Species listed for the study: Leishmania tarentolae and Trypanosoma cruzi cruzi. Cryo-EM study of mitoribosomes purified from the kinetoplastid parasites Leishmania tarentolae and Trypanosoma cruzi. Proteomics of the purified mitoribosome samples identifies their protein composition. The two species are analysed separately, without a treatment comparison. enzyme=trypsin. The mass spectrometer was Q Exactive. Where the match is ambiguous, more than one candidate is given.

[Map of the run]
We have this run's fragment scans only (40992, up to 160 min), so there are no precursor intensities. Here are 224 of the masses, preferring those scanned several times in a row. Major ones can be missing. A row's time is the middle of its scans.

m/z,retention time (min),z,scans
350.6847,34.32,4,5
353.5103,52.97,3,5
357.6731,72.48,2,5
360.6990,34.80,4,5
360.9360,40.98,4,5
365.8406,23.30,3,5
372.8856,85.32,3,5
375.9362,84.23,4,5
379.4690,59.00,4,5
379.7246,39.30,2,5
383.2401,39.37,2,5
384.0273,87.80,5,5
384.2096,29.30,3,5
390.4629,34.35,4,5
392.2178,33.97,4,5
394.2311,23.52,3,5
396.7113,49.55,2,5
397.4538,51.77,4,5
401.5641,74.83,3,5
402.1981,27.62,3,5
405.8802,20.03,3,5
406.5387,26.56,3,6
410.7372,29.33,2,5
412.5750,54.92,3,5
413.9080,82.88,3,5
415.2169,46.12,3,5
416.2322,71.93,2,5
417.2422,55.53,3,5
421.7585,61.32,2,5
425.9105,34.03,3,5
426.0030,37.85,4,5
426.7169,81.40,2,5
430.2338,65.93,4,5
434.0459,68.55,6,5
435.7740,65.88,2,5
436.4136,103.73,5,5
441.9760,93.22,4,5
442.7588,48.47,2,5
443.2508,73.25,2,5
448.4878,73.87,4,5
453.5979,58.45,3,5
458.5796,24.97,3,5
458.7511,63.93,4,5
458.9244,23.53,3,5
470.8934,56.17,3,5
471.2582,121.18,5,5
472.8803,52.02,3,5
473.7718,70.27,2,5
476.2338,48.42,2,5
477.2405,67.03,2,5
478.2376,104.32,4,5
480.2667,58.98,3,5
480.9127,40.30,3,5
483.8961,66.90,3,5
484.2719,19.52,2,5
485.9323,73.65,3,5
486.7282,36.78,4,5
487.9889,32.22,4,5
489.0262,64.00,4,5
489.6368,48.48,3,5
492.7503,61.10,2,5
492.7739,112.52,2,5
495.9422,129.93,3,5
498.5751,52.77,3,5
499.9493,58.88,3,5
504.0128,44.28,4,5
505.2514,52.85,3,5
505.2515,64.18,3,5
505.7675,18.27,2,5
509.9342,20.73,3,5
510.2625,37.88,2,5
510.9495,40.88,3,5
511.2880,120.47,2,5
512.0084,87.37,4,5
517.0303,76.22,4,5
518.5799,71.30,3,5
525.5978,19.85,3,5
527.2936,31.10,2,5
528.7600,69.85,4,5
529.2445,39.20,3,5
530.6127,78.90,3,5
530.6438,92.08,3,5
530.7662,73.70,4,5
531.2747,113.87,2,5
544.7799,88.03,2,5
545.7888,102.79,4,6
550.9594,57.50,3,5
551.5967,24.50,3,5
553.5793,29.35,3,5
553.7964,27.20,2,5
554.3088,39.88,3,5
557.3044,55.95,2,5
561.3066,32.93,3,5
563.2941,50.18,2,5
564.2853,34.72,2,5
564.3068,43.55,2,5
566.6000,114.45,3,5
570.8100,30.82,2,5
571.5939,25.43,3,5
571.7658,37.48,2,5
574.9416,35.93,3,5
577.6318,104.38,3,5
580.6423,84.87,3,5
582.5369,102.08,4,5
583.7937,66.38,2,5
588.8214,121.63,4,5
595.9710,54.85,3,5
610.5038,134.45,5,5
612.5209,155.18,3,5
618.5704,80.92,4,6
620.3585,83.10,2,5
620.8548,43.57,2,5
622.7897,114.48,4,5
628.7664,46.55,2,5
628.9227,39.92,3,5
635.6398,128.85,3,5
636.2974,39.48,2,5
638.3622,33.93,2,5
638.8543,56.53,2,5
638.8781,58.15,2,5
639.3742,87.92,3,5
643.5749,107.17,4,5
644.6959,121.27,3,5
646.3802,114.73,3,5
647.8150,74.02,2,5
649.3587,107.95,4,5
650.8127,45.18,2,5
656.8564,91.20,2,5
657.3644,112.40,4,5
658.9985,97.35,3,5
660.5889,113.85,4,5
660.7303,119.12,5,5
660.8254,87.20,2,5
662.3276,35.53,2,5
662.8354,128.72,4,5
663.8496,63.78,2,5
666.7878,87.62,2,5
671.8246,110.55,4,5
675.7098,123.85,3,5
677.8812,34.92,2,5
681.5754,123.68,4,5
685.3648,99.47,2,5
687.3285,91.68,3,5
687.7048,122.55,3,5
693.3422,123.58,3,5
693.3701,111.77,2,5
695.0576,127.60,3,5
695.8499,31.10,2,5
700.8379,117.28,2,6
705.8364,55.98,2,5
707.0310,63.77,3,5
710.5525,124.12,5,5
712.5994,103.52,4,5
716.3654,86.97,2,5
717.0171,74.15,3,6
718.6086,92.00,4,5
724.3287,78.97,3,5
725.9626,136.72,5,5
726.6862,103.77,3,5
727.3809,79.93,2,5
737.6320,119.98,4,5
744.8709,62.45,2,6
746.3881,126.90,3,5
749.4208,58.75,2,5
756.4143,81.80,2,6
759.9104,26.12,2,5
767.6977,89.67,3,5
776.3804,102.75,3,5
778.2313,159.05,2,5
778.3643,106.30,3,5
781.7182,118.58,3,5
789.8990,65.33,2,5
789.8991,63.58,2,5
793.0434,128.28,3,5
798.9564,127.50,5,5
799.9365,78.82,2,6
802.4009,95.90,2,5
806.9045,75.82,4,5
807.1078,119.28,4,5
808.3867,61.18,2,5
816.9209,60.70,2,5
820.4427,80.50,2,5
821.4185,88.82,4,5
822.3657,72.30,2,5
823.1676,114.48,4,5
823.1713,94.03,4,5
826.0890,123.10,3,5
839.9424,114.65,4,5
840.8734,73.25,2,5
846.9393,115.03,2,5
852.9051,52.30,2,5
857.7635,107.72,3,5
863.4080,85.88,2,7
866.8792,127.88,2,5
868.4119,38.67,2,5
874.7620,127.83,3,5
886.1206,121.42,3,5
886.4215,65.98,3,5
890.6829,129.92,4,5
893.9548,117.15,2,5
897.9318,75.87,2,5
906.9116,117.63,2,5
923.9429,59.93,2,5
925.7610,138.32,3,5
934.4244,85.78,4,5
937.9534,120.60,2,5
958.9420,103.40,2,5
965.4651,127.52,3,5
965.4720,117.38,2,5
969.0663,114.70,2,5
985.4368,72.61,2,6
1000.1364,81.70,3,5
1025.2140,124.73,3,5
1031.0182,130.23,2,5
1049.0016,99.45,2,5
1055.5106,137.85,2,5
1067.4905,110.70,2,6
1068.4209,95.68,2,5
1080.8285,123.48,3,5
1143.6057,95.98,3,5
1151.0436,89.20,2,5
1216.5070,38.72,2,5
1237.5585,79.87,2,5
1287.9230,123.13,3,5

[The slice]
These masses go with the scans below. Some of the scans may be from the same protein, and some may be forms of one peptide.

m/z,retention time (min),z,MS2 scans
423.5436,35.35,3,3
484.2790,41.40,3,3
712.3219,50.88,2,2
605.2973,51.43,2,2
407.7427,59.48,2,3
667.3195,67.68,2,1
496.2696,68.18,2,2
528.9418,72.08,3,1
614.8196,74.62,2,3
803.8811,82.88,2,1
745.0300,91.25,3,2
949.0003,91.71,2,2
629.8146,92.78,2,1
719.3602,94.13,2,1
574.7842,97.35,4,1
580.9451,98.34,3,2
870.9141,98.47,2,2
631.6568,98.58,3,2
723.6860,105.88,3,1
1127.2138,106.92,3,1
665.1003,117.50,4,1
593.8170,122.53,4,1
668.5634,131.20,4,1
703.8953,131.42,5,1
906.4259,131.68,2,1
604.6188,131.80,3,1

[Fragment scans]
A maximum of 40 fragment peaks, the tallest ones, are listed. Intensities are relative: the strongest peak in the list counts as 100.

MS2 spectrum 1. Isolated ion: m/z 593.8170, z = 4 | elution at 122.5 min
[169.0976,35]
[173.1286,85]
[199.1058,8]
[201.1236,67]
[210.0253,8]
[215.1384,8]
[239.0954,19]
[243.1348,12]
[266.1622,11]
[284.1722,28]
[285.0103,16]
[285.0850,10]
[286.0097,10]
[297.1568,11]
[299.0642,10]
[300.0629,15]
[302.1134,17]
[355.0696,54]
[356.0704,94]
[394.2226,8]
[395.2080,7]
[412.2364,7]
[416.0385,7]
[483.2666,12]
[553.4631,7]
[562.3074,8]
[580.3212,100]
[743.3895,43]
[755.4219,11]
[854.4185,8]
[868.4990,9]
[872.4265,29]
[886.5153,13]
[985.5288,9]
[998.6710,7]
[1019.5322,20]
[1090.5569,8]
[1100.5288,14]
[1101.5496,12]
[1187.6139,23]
Candidate peptides:
  LSPAPVHGLTLWDIEYPAQHK (0.90)
From: tRNA pseudouridine synthase A-like protein (LtaPh_1909300, A0A640KFM5)
Ion assignments:
PA internal	169.0976
a2	173.1286
b2	201.1236
LT internal	215.1384
IE internal	243.1348
y2-18	266.1622
y2	284.1722
PAQ internal	297.1568
WD internal	302.1134
y3-18	394.2226
y3-17	395.2080
y3	412.2364
y4	483.2666
y5	580.3212
y6	743.3895
y7-18	854.4185
y7	872.4265
y8	985.5288
y9	1100.5288

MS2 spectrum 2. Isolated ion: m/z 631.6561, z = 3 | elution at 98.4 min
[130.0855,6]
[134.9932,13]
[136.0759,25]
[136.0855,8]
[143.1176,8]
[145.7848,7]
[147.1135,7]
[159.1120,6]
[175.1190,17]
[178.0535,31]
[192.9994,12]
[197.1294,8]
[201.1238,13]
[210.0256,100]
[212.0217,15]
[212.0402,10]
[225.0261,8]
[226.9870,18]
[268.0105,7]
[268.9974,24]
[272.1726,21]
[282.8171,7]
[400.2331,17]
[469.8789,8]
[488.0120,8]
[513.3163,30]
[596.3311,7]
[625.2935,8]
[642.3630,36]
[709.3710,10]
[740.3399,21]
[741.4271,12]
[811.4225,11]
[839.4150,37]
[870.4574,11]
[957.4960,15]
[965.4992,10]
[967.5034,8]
Candidate peptides:
  LTC(+57.02)HLDVPSEVELQPR (0.99)
From: tRNA pseudouridine synthase A-like protein (LtaPh_1909300, A0A640KFM5)
Ion assignments:
y1	175.1190
b2-18	197.1294
y2	272.1726
y3	400.2331
y4	513.3163
y5	642.3630
b6	740.3399
y6	741.4271
b7	839.4150
y7	870.4574
y8	957.4960

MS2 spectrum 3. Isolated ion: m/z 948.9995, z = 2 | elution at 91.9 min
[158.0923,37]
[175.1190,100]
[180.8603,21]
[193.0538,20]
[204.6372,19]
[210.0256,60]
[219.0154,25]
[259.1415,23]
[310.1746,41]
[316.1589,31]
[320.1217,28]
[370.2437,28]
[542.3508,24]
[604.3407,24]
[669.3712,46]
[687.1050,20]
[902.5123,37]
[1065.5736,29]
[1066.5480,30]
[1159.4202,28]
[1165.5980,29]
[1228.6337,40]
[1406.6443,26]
Candidate peptides:
  LANVDRYYAVQGTLGTR (0.90)
From: Uncharacterized protein (LtaPh_0704600, A0A640K9I7)
Ion assignments:
y1-17	158.0923
y1	175.1190
y2-17	259.1415
y3-17	316.1589
y6	604.3407
b6	669.3712
y9	902.5123
y10	1065.5736
b9	1066.5480
b10	1165.5980
y11	1228.6337

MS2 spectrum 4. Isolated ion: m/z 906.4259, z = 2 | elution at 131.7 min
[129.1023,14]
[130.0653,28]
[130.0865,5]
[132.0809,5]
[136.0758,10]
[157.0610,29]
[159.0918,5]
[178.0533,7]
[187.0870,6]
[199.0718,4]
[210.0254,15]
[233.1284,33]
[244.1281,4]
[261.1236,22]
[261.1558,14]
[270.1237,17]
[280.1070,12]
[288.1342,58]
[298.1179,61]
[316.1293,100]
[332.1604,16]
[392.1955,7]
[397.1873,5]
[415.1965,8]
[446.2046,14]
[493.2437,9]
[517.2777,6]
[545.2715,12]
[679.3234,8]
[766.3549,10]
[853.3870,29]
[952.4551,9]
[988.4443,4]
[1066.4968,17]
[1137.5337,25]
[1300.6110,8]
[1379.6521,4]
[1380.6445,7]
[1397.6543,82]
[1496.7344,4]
Candidate peptides:
  EWVPYANVSSWTMNK (0.99)
From: Uncharacterized protein (LtaPh_0704600, A0A640K9I7)
Ion assignments:
y1-18	129.1023
y1-17	130.0865
immonium Y	136.0758
immonium W	159.0918
PY-28 internal	233.1284
y2-17	244.1281
PY internal	261.1236
y2	261.1558
a2	288.1342
b2-18	298.1179
b2	316.1293
PYA internal	332.1604
y3	392.1955
b3-18	397.1873
b3	415.1965
PYAN internal	446.2046
y4	493.2437
PYANV internal	545.2715
y5	679.3234
y6	766.3549
y7	853.3870
y8	952.4551
y9	1066.4968
y10	1137.5337
y12-18	1379.6521
y12	1397.6543

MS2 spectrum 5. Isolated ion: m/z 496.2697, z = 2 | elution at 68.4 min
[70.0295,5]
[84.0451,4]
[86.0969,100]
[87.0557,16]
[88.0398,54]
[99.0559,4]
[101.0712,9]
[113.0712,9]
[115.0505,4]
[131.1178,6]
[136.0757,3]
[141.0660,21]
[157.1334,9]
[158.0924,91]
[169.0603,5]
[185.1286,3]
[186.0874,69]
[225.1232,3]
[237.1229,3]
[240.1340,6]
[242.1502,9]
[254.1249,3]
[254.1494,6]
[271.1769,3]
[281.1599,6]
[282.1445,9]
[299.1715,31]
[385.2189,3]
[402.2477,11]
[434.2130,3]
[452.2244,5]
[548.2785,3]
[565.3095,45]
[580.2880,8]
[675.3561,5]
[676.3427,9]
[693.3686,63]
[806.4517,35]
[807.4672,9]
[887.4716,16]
Candidate peptides:
  NALQYNRI (0.99)
From: Uncharacterized protein (LtaPh_0704600, A0A640K9I7)
Ion assignments:
immonium Q-17	84.0451
immonium L/I	86.0969
a1	87.0557
immonium Q	101.0712
immonium Y	136.0757
AL-28 internal	157.1334
a2	158.0924
b2-17	169.0603
AL internal	185.1286
b2	186.0874
LQ internal	242.1502
a3	271.1769
b3-18	281.1599
b3-17	282.1445
b3	299.1715
y3-17	385.2189
y3	402.2477
YNR internal	434.2130
y4-17	548.2785
y4	565.3095
y5-17	676.3427
y5	693.3686
y6	806.4517

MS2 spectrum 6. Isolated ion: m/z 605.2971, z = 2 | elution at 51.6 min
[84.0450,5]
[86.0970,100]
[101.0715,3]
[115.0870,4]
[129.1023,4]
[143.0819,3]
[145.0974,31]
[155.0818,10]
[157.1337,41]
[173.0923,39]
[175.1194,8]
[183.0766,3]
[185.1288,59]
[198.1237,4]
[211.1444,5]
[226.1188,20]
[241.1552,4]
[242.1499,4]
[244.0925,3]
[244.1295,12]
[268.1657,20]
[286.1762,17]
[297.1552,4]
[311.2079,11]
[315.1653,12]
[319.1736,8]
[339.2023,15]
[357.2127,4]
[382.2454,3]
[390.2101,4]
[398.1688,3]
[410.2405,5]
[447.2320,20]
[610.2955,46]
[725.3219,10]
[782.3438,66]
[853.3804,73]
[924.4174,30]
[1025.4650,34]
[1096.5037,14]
Candidate peptides:
  IATAAGDYGAGSR (0.99)
From: tRNA pseudouridine synthase A-like protein (LtaPh_1909300, A0A640KFM5)
Ion assignments:
immonium L/I	86.0970
AA-28 internal	115.0870
AA internal	143.0819
AT-28 internal	145.0974
AT-18 internal	155.0818
a2	157.1337
AT internal	173.0923
y1	175.1194
b2	185.1288
ATA-18 internal	226.1188
AGD internal	244.0925
ATA internal	244.1295
b3-18	268.1657
b3	286.1762
ATAA internal	315.1653
y3	319.1736
b4-18	339.2023
b4	357.2127
y4	390.2101
b5-18	410.2405
y5	447.2320
y6	610.2955
y7	725.3219
y8	782.3438
y9	853.3804
y10	924.4174
y11	1025.4650
y12	1096.5037

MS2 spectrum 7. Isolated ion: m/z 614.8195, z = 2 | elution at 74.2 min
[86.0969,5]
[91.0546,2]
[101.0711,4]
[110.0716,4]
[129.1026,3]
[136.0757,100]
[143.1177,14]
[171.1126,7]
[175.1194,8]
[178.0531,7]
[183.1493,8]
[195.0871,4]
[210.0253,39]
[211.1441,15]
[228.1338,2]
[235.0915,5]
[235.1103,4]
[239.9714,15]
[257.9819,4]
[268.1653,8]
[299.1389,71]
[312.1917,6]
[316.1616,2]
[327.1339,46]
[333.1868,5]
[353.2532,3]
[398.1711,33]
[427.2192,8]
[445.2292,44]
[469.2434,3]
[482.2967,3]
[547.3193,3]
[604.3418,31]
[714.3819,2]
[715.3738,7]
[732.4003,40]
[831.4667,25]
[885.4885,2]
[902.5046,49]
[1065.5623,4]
Compared with scan 3, this peptide measures about 668.36 Da lighter. Shared peaks include that scan's y1, y6, y9 and y10.
Candidate peptides:
  YYAVQGTLGTR (0.99)
From: Uncharacterized protein (LtaPh_0704600, A0A640K9I7)
Ion assignments:
immonium L/I	86.0969
immonium Q	101.0711
immonium Y	136.0757
AV-28 internal	143.1177
AV internal	171.1126
y1	175.1194
VQ internal	228.1338
a2	299.1389
y3-17	316.1616
b2	327.1339
y3	333.1868
b3	398.1711
y5	547.3193
y6	604.3418
y7-18	714.3819
y7-17	715.3738
y7	732.4003
y8	831.4667
y9	902.5046
y10	1065.5623

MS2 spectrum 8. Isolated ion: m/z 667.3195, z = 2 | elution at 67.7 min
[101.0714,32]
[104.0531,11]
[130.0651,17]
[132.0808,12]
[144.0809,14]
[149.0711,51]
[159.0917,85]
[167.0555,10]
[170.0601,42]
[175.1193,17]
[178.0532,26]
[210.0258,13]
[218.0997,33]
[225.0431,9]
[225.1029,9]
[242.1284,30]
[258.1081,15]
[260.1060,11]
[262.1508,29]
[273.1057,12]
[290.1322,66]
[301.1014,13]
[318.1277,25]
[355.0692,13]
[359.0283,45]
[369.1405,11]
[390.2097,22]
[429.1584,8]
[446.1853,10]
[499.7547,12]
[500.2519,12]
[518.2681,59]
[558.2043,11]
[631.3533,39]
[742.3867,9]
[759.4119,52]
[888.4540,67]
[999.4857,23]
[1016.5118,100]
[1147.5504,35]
Candidate peptides:
  WMQEQIQQSR (0.99)
From: tRNA pseudouridine synthase A-like protein (LtaPh_1909300, A0A640KFM5)
Ion assignments:
immonium Q	101.0714
immonium M	104.0531
immonium W	159.0917
y1	175.1193
QE internal	258.1081
MQ internal	260.1060
y2	262.1508
a2	290.1322
b2	318.1277
y3	390.2097
b3-17	429.1584
b3	446.1853
y8-18^2	499.7547
y8-18^2 M+1	500.2519
y4	518.2681
b4-17	558.2043
y5	631.3533
y6-17	742.3867
y6	759.4119
y7	888.4540
y8-17	999.4857
y8	1016.5118
y9	1147.5504

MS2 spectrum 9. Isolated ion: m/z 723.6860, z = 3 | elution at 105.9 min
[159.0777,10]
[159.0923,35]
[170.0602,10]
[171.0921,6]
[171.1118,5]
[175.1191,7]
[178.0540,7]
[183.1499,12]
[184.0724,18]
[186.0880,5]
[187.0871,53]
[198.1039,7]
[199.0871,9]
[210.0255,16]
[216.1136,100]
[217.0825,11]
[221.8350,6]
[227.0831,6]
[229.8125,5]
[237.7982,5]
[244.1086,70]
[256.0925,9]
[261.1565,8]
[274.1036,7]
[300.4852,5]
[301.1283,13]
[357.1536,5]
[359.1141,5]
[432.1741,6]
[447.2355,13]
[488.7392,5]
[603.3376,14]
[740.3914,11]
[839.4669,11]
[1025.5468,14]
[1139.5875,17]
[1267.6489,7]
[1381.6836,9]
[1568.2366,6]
Candidate peptides:
  GWGTDSALNQGGWVHRWNK (0.99)
From: Uncharacterized protein (LtaPh_0704600, A0A640K9I7)
Ion assignments:
GT internal	159.0777
immonium W	159.0923
QG internal	186.0880
a2	216.1136
TD internal	217.0825
b2	244.1086
GTD-18 internal	256.0925
y2	261.1565
GTD internal	274.1036
b3	301.1283
NQGG internal	357.1536
y3	447.2355
y4	603.3376
y5	740.3914
y6	839.4669
y7	1025.5468
y9	1139.5875
y10	1267.6489
y11	1381.6836

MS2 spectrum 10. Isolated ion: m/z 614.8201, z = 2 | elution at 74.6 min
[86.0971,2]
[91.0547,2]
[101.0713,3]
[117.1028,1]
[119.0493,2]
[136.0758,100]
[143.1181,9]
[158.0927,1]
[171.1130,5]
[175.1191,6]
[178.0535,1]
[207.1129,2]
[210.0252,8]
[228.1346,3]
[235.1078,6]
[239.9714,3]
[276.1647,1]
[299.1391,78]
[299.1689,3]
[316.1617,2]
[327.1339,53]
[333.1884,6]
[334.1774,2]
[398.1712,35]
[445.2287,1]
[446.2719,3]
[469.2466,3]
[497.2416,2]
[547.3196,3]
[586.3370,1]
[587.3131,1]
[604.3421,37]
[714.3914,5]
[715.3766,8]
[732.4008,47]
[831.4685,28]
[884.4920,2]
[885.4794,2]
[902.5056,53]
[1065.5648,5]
Same precursor as scan 7 and at about the same time. Shared peaks include that scan's y1, y3, y5, y6, y7, y8, y9 and y10.
Candidate peptides:
  YYAVQGTLGTR (0.99)
From: Uncharacterized protein (LtaPh_0704600, A0A640K9I7)
Ion assignments:
immonium L/I	86.0971
immonium Q	101.0713
immonium Y	136.0758
AV-28 internal	143.1181
y1-17	158.0927
AV internal	171.1130
y1	175.1191
YA-28 internal	207.1129
VQ internal	228.1346
YA internal	235.1078
y2	276.1647
a2	299.1391
AVQ internal	299.1689
y3-17	316.1617
b2	327.1339
y3	333.1884
YAV internal	334.1774
b3	398.1712
y4	446.2719
a4	469.2466
b4	497.2416
y5	547.3196
y6-18	586.3370
y6-17	587.3131
y6	604.3421
y7-18	714.3914
y7-17	715.3766
y7	732.4008
y8	831.4685
y9-18	884.4920
y9-17	885.4794
y9	902.5056
y10	1065.5648

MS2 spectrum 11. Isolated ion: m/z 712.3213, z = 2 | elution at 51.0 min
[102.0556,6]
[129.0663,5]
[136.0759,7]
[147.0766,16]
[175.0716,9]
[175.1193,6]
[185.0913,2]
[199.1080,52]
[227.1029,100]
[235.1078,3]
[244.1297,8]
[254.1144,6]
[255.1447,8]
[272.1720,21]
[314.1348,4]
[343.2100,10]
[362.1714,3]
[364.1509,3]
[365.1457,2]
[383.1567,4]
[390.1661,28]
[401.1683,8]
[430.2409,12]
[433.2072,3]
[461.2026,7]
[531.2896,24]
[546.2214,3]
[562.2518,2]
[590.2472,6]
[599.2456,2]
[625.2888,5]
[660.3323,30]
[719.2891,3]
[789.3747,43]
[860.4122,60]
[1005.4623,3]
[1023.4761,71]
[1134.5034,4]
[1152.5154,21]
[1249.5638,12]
Candidate peptides:
  SSPEYAEETSAPR (0.99)
From: tRNA pseudouridine synthase A-like protein (LtaPh_1909300, A0A640KFM5)
Ion assignments:
immonium E	102.0556
immonium Y	136.0759
a2	147.0766
b2	175.0716
y1	175.1193
SP internal	185.0913
PE-28 internal	199.1080
PE internal	227.1029
YA internal	235.1078
a3	244.1297
b3-18	254.1144
y2-17	255.1447
y2	272.1720
SPE internal	314.1348
y3	343.2100
EYA internal	364.1509
b4-18	383.1567
PEY internal	390.1661
b4	401.1683
y4	430.2409
PEYA internal	461.2026
y5	531.2896
b5-18	546.2214
PEYAE internal	590.2472
y11^2	625.2888
y6	660.3323
PEYAEE internal	719.2891
y7	789.3747
y8	860.4122
y9-18	1005.4623
y9	1023.4761
y10-18	1134.5034
y10	1152.5154
y11	1249.5638

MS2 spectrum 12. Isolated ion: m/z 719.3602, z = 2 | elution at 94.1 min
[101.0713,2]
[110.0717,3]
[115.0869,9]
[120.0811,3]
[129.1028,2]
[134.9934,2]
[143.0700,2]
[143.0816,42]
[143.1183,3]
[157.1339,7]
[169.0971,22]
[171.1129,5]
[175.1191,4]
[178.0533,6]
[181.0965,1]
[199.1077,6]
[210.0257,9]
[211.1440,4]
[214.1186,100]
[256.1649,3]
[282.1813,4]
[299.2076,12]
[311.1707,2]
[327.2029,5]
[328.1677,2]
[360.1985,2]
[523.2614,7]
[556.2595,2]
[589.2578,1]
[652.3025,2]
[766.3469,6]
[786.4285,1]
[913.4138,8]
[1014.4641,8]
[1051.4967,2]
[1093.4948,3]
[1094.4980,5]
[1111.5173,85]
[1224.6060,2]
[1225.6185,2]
Candidate peptides:
  AAALPTFNEYGQR (0.99)
From: tRNA pseudouridine synthase A-like protein (LtaPh_1909300, A0A640KFM5)
Ion assignments:
immonium Q	101.0713
a2	115.0869
immonium F	120.0811
b2	143.0816
PT-28 internal	171.1129
y1	175.1191
PT-18 internal	181.0965
PT internal	199.1077
LP internal	211.1440
b3	214.1186
AAL internal	256.1649
ALP internal	282.1813
a4	299.2076
b4	327.2029
y3	360.1985
y4	523.2614
y9^2	556.2595
PTFNE internal	589.2578
y5	652.3025
y6	766.3469
y7	913.4138
y8	1014.4641
y9-17	1094.4980
y9	1111.5173
y10	1224.6060
y10 M+1	1225.6185

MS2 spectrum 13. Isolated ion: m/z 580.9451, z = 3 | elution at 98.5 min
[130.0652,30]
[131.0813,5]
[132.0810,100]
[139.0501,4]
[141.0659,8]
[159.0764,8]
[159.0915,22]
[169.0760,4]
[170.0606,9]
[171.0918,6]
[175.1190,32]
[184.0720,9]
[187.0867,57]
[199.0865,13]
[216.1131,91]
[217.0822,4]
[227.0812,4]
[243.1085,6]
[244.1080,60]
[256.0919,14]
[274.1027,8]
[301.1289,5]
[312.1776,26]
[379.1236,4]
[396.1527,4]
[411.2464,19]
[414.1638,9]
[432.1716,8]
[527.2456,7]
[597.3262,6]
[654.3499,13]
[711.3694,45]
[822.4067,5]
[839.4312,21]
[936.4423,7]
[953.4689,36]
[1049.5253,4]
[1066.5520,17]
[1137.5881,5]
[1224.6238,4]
Relative to scan 9, this peptide measures about 428.22 Da lighter. Shared peaks include scan 9's b2 and b3. Moved by the same mass: scan 9's y4 to 175.1190 (y1 here), y5 to 312.1776 (y2 here), y6 to 411.2464 (y3 here), y7 to 597.3262 (y4 here), y9 to 711.3694 (y6 here).
Candidate peptides:
  GWGTDSALNQGGWVHR (0.98)
From: Uncharacterized protein (LtaPh_0704600, A0A640K9I7)
Ion assignments:
GT-28 internal	131.0813
GT-18 internal	141.0659
GT internal	159.0764
immonium W	159.0915
y1	175.1190
a2	216.1131
TD internal	217.0822
NQ internal	243.1085
b2	244.1080
GTD-18 internal	256.0919
GTD internal	274.1027
b3	301.1289
y2	312.1776
y3	411.2464
y4	597.3262
y5	654.3499
y6	711.3694
y7-17	822.4067
y7	839.4312
y8-17	936.4423
y8	953.4689
y9-17	1049.5253
y9	1066.5520
y10	1137.5881
y11	1224.6238

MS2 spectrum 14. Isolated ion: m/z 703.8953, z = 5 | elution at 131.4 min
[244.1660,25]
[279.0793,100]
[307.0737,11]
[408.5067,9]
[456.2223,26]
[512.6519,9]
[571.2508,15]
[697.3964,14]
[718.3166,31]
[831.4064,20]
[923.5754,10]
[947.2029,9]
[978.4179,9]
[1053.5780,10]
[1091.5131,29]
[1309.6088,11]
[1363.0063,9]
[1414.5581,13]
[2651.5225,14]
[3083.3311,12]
Candidate peptides: none found

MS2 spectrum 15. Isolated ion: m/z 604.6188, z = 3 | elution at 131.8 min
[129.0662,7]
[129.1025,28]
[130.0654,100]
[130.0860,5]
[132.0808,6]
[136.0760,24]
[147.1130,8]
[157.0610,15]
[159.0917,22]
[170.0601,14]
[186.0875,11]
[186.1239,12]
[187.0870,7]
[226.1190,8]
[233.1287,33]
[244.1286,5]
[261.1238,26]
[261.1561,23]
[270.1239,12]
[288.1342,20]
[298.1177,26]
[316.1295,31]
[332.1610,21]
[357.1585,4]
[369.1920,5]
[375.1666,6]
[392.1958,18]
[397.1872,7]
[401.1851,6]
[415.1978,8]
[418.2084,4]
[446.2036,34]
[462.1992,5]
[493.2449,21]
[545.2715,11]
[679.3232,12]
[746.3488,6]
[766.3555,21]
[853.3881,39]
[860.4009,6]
The same neutral mass as scan 4, in a different charge state and at about the same time. Shared peaks include scan 4's b2, b3, y2, y3, y4, y5, y6 and y7.
Candidate peptides:
  EWVPYANVSSWTMNK (0.99)
From: Uncharacterized protein (LtaPh_0704600, A0A640K9I7)
Ion assignments:
y1-18	129.1025
y1-17	130.0860
immonium Y	136.0760
y1	147.1130
immonium W	159.0917
AN internal	186.0875
PY-28 internal	233.1287
y2-17	244.1286
PY internal	261.1238
y2	261.1561
a2	288.1342
b2-18	298.1177
b2	316.1295
PYA internal	332.1610
y3-17	375.1666
y3	392.1958
b3-18	397.1872
b3	415.1978
PYAN internal	446.2036
SSWT internal	462.1992
y4	493.2449
PYANV internal	545.2715
y5	679.3232
b6	746.3488
y6	766.3555
y7	853.3881
b7	860.4009

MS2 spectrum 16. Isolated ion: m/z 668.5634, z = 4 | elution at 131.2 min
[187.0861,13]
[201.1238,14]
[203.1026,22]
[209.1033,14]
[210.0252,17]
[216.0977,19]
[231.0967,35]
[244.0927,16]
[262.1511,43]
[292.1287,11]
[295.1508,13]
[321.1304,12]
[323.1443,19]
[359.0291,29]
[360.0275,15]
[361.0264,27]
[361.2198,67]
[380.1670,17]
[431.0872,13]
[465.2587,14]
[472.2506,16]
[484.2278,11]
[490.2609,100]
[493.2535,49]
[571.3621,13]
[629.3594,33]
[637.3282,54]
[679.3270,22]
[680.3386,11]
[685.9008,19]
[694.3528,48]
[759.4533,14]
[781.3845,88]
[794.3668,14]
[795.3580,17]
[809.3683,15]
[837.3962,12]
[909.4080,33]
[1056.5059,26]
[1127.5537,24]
Candidate peptides:
  AGGHGLWDDQELQHAFQSGFEVSR (0.99)
From: tRNA pseudouridine synthase A-like protein (LtaPh_1909300, A0A640KFM5)
Ion assignments:
HA internal	209.1033
QS internal	216.0977
DQ internal	244.0927
y2	262.1511
SGF internal	292.1287
a4	295.1508
b4	323.1443
y3	361.2198
b5	380.1670
a6	465.2587
y4-18	472.2506
QHAF internal	484.2278
y4	490.2609
b6	493.2535
y5	637.3282
b7	679.3270
y6	694.3528
y7	781.3845
b8	794.3668
y9	1056.5059
y10	1127.5537

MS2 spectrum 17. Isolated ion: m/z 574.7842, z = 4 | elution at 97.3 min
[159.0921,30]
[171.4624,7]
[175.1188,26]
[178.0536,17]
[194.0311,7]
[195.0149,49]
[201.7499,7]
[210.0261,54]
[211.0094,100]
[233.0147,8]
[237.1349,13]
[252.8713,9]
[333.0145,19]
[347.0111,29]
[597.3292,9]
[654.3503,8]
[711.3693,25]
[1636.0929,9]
Relative to scan 13, the neutral mass is about 555.29 Da heavier. Recurring here: that scan's y1, y4, y5 and y6.
Candidate peptides:
  VHYRGWGTDSALNQGGWVHR (0.90)
From: Uncharacterized protein (LtaPh_0704600, A0A640K9I7)
Ion assignments:
immonium W	159.0921
y1	175.1188
b2	237.1349
y4	597.3292
y5	654.3503
y6	711.3693

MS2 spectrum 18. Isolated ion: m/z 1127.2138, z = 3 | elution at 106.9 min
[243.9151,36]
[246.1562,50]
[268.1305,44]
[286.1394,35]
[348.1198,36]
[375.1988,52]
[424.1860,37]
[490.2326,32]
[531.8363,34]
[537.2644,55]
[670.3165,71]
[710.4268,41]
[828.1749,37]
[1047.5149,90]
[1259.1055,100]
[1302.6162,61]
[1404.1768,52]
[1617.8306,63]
Candidate peptides:
  SSPTSLTTSPAFPEN(+0.98)QDAASIIDGKTRDDEAR as its M+1 isotope (0.35)
  SSPTSLTTSPAFPENQDAASIIDGKTRDDEAR as its M+2 isotope (0.10)
  SSPTSLTTSPAFPENQ(+0.98)DAASIIDGKTRDDEAR as its M+1 isotope (0.10)
Deamidation and a 13C precursor both add about 1 Da.
From: tRNA pseudouridine synthase A-like protein (LtaPh_1909300, A0A640KFM5), if the peptide is right
Ion assignments, assuming the first:
y2	246.1562
SPT-18 internal	268.1305
SPT internal	286.1394
y3	375.1988
y9	1047.5149
b25^2	1259.1055
y24^2	1302.6162
y15	1617.8306

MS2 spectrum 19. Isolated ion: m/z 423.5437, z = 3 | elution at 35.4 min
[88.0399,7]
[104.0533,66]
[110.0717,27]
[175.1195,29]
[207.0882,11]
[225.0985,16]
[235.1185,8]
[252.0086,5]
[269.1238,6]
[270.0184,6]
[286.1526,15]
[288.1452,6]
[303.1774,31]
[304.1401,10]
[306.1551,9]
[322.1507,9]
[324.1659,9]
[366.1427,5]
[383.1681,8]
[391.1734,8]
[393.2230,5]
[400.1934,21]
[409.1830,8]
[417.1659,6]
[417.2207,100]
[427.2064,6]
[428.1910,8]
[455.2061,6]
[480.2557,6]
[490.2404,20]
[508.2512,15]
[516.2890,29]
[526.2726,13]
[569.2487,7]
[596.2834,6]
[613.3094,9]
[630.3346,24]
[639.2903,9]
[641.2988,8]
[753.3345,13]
Candidate peptides:
  SPHSVMNVNQR (0.99)
From: tRNA pseudouridine synthase A-like protein (LtaPh_1909300, A0A640KFM5)
Ion assignments:
immonium M	104.0533
immonium H	110.0717
y1	175.1195
HS-18 internal	207.0882
HS internal	225.0985
PH internal	235.1185
y2-17	286.1526
y2	303.1774
b3-18	304.1401
HSV-18 internal	306.1551
b3	322.1507
HSV internal	324.1659
b4-18	391.1734
y3-17	400.1934
b4	409.1830
y3	417.2207
HSVM internal	455.2061
a5	480.2557
b5-18	490.2404
b5	508.2512
y4	516.2890
y5-17	613.3094
y5	630.3346
b6	639.2903
b7	753.3345

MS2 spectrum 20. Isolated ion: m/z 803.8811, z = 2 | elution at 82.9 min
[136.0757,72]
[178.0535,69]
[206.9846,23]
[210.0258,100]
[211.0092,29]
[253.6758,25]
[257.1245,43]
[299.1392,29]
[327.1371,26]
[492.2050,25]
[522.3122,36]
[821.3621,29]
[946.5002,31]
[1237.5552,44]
Candidate peptides:
  AGQLSDTLSEDDVTR (0.60)
From: Uncharacterized protein (LtaPh_0202800, A0A640K837), if the peptide is right
Ion assignments:
b3	257.1245
y7	821.3621
y11	1237.5552

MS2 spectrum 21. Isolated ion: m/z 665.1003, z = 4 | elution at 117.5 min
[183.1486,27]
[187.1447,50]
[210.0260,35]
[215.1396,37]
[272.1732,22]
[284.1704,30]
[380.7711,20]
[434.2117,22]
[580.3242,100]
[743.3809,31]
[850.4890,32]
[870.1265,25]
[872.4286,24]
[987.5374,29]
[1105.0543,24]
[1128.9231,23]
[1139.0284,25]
Compared with scan 1, this peptide measures about 285.13 Da heavier. Recurring here: that scan's y2, y5, y6 and y7.
Candidate peptides:
  ERLSPAPVHGLTLWDIEYPAQHK (0.90)
From: tRNA pseudouridine synthase A-like protein (LtaPh_1909300, A0A640KFM5)
Ion assignments:
LT-28 internal	187.1447
LT internal	215.1396
y2	284.1704
y5	580.3242
y6	743.3809
b8	850.4890
y7	872.4286
b9	987.5374

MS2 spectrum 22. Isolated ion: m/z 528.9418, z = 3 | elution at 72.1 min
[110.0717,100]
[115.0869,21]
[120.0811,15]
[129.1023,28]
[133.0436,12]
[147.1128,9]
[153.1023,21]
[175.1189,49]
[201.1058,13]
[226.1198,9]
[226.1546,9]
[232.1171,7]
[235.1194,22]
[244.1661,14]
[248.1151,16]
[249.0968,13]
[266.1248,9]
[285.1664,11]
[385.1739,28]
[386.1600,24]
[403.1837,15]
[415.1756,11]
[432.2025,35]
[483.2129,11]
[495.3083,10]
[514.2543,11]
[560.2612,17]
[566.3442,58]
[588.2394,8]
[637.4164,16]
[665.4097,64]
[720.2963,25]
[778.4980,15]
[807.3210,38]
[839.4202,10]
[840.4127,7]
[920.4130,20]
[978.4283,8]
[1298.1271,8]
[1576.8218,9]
Candidate peptides:
  RQPLAVLSC(+57.02)QPC(+57.02)R (0.99)
From: tRNA pseudouridine synthase A-like protein (LtaPh_1909300, A0A640KFM5)
Ion assignments:
immonium C(cam)	133.0436
y1	175.1189
QP internal	226.1198
b2	285.1664
y3-17	415.1756
y3	432.2025
b4	495.3083
y4	560.2612
b5	566.3442
a6	637.4164
b6	665.4097
y5	720.2963
b7	778.4980
y6	807.3210
y7	920.4130

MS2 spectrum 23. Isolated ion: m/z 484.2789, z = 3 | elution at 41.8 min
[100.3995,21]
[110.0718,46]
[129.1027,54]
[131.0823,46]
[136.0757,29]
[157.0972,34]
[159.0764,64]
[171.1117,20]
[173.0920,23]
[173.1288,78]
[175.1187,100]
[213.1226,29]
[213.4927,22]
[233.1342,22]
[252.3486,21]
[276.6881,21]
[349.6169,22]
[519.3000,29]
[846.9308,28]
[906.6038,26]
Candidate peptides: unassigned

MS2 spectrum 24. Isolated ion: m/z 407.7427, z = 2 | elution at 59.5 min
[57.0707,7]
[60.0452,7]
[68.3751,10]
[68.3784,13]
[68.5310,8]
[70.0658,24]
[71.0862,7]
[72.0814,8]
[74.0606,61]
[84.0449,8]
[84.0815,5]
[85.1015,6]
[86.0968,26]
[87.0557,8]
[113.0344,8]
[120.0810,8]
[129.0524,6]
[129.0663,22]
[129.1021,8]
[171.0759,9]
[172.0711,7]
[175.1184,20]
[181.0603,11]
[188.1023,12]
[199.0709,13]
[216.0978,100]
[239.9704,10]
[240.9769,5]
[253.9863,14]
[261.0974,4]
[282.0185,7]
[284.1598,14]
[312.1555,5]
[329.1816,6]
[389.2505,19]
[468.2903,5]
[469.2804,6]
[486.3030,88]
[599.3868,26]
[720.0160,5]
Candidate peptides:
  TNLPTIR (0.98)
From: tRNA pseudouridine synthase A-like protein (LtaPh_1909300, A0A640KFM5)
Ion assignments:
immonium P	70.0658
a1	74.0606
immonium L/I	86.0968
immonium N	87.0557
y1	175.1184
a2	188.1023
b2-17	199.0709
b2	216.0978
b3-17	312.1555
b3	329.1816
y3	389.2505
y4-18	468.2903
y4-17	469.2804
y4	486.3030
y5	599.3868

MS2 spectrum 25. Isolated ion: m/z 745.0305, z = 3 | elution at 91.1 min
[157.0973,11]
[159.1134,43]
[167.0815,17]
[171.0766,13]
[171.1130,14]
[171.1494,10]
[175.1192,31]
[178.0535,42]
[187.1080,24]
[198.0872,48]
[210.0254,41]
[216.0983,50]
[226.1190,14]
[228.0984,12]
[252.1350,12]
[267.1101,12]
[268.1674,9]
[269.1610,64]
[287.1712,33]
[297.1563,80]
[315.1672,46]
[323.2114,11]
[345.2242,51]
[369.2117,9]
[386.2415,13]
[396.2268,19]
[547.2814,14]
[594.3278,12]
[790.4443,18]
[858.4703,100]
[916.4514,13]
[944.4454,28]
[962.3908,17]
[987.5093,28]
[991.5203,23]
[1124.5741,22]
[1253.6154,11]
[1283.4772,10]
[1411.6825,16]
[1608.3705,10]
Candidate peptides:
  AGSVVSSAYSAEHEPLTSDGLR (0.90)
From: tRNA pseudouridine synthase A-like protein (LtaPh_1909300, A0A640KFM5)
Ion assignments:
SV-28 internal	159.1134
GL internal	171.1130
y1	175.1192
SV internal	187.1080
b3-18	198.0872
b3	216.0983
EH internal	267.1101
a4	287.1712
b4-18	297.1563
b4	315.1672
y3	345.2242
b5-18	396.2268
y5	547.2814
y8	858.4703
y9	987.5093
y10	1124.5741
y11	1253.6154
y13	1411.6825
Apparently also in the isolation window: SERGQIDSAPSLGGSPVFTQAK/3 at m/z 744.71, with y5 594.3278, y7 790.4443, b9 944.4454, y10 991.5203

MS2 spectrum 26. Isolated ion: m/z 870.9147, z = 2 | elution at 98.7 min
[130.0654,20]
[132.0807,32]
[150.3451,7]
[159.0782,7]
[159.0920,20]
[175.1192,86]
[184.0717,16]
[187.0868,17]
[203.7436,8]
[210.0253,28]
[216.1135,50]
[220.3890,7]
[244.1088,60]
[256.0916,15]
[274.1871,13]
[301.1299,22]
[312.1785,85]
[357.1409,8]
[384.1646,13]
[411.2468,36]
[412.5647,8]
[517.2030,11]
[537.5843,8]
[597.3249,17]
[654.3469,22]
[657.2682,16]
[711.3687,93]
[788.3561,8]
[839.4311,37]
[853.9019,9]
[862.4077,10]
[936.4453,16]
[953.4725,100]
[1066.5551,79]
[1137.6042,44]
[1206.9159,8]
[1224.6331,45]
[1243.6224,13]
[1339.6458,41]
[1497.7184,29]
The same neutral mass as scan 13, at another charge and at about the same time. Shared peaks include scan 13's y4, y5, y6, y7, y8, y9, y10 and y11.
Candidate peptides:
  GWGTDSALNQGGWVHR (0.99)
From: Uncharacterized protein (LtaPh_0704600, A0A640K9I7)
Ion assignments:
GT internal	159.0782
immonium W	159.0920
y1	175.1192
a2	216.1135
b2	244.1088
b3	301.1299
y2	312.1785
b4-18	384.1646
y3	411.2468
b5	517.2030
y4	597.3249
y5	654.3469
b7-18	657.2682
y6	711.3687
b8	788.3561
y7	839.4311
parent-17^2	862.4077
y8-17	936.4453
y8	953.4725
y9	1066.5551
y10	1137.6042
y11	1224.6331
y12	1339.6458
y14	1497.7184

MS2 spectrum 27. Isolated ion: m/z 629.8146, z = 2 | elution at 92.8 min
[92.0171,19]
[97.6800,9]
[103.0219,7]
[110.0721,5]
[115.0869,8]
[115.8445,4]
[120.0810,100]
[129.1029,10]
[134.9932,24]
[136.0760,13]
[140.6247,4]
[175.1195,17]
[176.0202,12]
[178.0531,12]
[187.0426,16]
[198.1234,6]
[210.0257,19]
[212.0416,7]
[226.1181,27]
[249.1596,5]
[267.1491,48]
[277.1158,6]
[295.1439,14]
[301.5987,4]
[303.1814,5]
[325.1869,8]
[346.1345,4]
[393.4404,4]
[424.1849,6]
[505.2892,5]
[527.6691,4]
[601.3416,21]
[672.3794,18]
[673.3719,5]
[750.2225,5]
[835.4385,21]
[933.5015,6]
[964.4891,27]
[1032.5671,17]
Candidate peptides:
  FFEYAGQIQR (0.99)
From: Uncharacterized protein (LtaPh_0202800, A0A640K837)
Ion assignments:
immonium F	120.0810
immonium Y	136.0760
y1	175.1195
a2	267.1491
FE internal	277.1158
b2	295.1439
y2	303.1814
b3	424.1849
y5	601.3416
y6	672.3794
y7	835.4385
y8	964.4891

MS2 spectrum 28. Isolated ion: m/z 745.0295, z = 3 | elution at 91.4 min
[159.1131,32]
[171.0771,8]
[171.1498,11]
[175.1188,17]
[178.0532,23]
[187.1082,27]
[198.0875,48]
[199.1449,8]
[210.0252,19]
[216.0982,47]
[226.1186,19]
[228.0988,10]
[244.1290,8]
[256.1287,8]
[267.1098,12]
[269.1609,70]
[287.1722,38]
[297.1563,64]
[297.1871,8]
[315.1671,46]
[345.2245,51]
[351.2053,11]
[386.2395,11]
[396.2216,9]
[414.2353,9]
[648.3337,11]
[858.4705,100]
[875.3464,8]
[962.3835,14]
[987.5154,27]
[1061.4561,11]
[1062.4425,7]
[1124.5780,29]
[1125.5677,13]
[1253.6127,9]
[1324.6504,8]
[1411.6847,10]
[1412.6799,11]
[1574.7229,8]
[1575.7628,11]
The same precursor as scan 25 and at about the same time. Recurring here: scan 25's b4, y1, y3, y8, y9, y10, y11 and y13.
Candidate peptides:
  AGSVVSSAYSAEHEPLTSDGLR (0.99)
From: tRNA pseudouridine synthase A-like protein (LtaPh_1909300, A0A640KFM5)
Ion assignments:
SV-28 internal	159.1131
VV-28 internal	171.1498
y1	175.1188
SV internal	187.1082
b3-18	198.0875
VV internal	199.1449
b3	216.0982
GSV-18 internal	226.1186
GSV internal	244.1290
EH internal	267.1098
a4	287.1722
b4-18	297.1563
b4	315.1671
y3	345.2245
a5	386.2395
b5-18	396.2216
b5	414.2353
y6	648.3337
y8	858.4705
y9	987.5154
y10	1124.5780
y11	1253.6127
y12	1324.6504
y13	1411.6847
y13 M+1	1412.6799

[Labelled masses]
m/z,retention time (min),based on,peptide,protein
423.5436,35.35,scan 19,SPHSVMNVNQR,tRNA pseudouridine synthase A-like protein (A0A640KFM5)
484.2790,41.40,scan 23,unknown,-
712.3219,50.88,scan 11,SSPEYAEETSAPR,tRNA pseudouridine synthase A-like protein (A0A640KFM5)
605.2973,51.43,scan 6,IATAAGDYGAGSR,tRNA pseudouridine synthase A-like protein (A0A640KFM5)
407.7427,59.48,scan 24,TNLPTIR,tRNA pseudouridine synthase A-like protein (A0A640KFM5)
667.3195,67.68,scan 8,WMQEQIQQSR,tRNA pseudouridine synthase A-like protein (A0A640KFM5)
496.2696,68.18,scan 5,NALQYNRI,Uncharacterized protein (A0A640K9I7)
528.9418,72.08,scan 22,RQPLAVLSC(+57.02)QPC(+57.02)R,tRNA pseudouridine synthase A-like protein (A0A640KFM5)
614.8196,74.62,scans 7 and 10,YYAVQGTLGTR,Uncharacterized protein (A0A640K9I7)
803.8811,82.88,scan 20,AGQLSDTLSEDDVTR (uncertain),"Uncharacterized protein (A0A640K837), if the peptide is right"
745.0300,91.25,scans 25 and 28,AGSVVSSAYSAEHEPLTSDGLR,tRNA pseudouridine synthase A-like protein (A0A640KFM5)
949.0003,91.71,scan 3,LANVDRYYAVQGTLGTR,Uncharacterized protein (A0A640K9I7)
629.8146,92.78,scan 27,FFEYAGQIQR,Uncharacterized protein (A0A640K837)
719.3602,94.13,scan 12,AAALPTFNEYGQR,tRNA pseudouridine synthase A-like protein (A0A640KFM5)
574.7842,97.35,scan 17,VHYRGWGTDSALNQGGWVHR,Uncharacterized protein (A0A640K9I7)
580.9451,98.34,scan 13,GWGTDSALNQGGWVHR,Uncharacterized protein (A0A640K9I7)
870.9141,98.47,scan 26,GWGTDSALNQGGWVHR,Uncharacterized protein (A0A640K9I7)
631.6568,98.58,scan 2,LTC(+57.02)HLDVPSEVELQPR,tRNA pseudouridine synthase A-like protein (A0A640KFM5)
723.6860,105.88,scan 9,GWGTDSALNQGGWVHRWNK,Uncharacterized protein (A0A640K9I7)
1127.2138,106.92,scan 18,SSPTSLTTSPAFPEN(+0.98)QDAASIIDGKTRDDEAR as its M+1 isotope (only a guess),"tRNA pseudouridine synthase A-like protein (A0A640KFM5), if the peptide is right"
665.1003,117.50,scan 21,ERLSPAPVHGLTLWDIEYPAQHK,tRNA pseudouridine synthase A-like protein (A0A640KFM5)
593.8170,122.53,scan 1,LSPAPVHGLTLWDIEYPAQHK,tRNA pseudouridine synthase A-like protein (A0A640KFM5)
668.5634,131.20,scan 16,AGGHGLWDDQELQHAFQSGFEVSR,tRNA pseudouridine synthase A-like protein (A0A640KFM5)
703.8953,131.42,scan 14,unknown,-
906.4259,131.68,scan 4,EWVPYANVSSWTMNK,Uncharacterized protein (A0A640K9I7)
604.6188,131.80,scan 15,EWVPYANVSSWTMNK,Uncharacterized protein (A0A640K9I7)

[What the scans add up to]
- Scans 1, 2, 6, 8, 11, 12, 16, 19, 21, 22, 24, 25 and 28: 12 peptides of tRNA pseudouridine synthase A-like protein (LtaPh_1909300, A0A640KFM5). These scans cover residues 167-189, 193-203, 322-334, 371-386, 400-412, 495-516, 538-550, 566-572, 609-632 and 638-660 of its 681 residues. Scan 18 may belong here too.
- Scans 3, 4, 5, 7, 9, 10, 13, 15, 17 and 26: 7 peptides of Uncharacterized protein (LtaPh_0704600, A0A640K9I7). These scans cover residues 89-120, 132-154 and 159-166 of its 166 residues.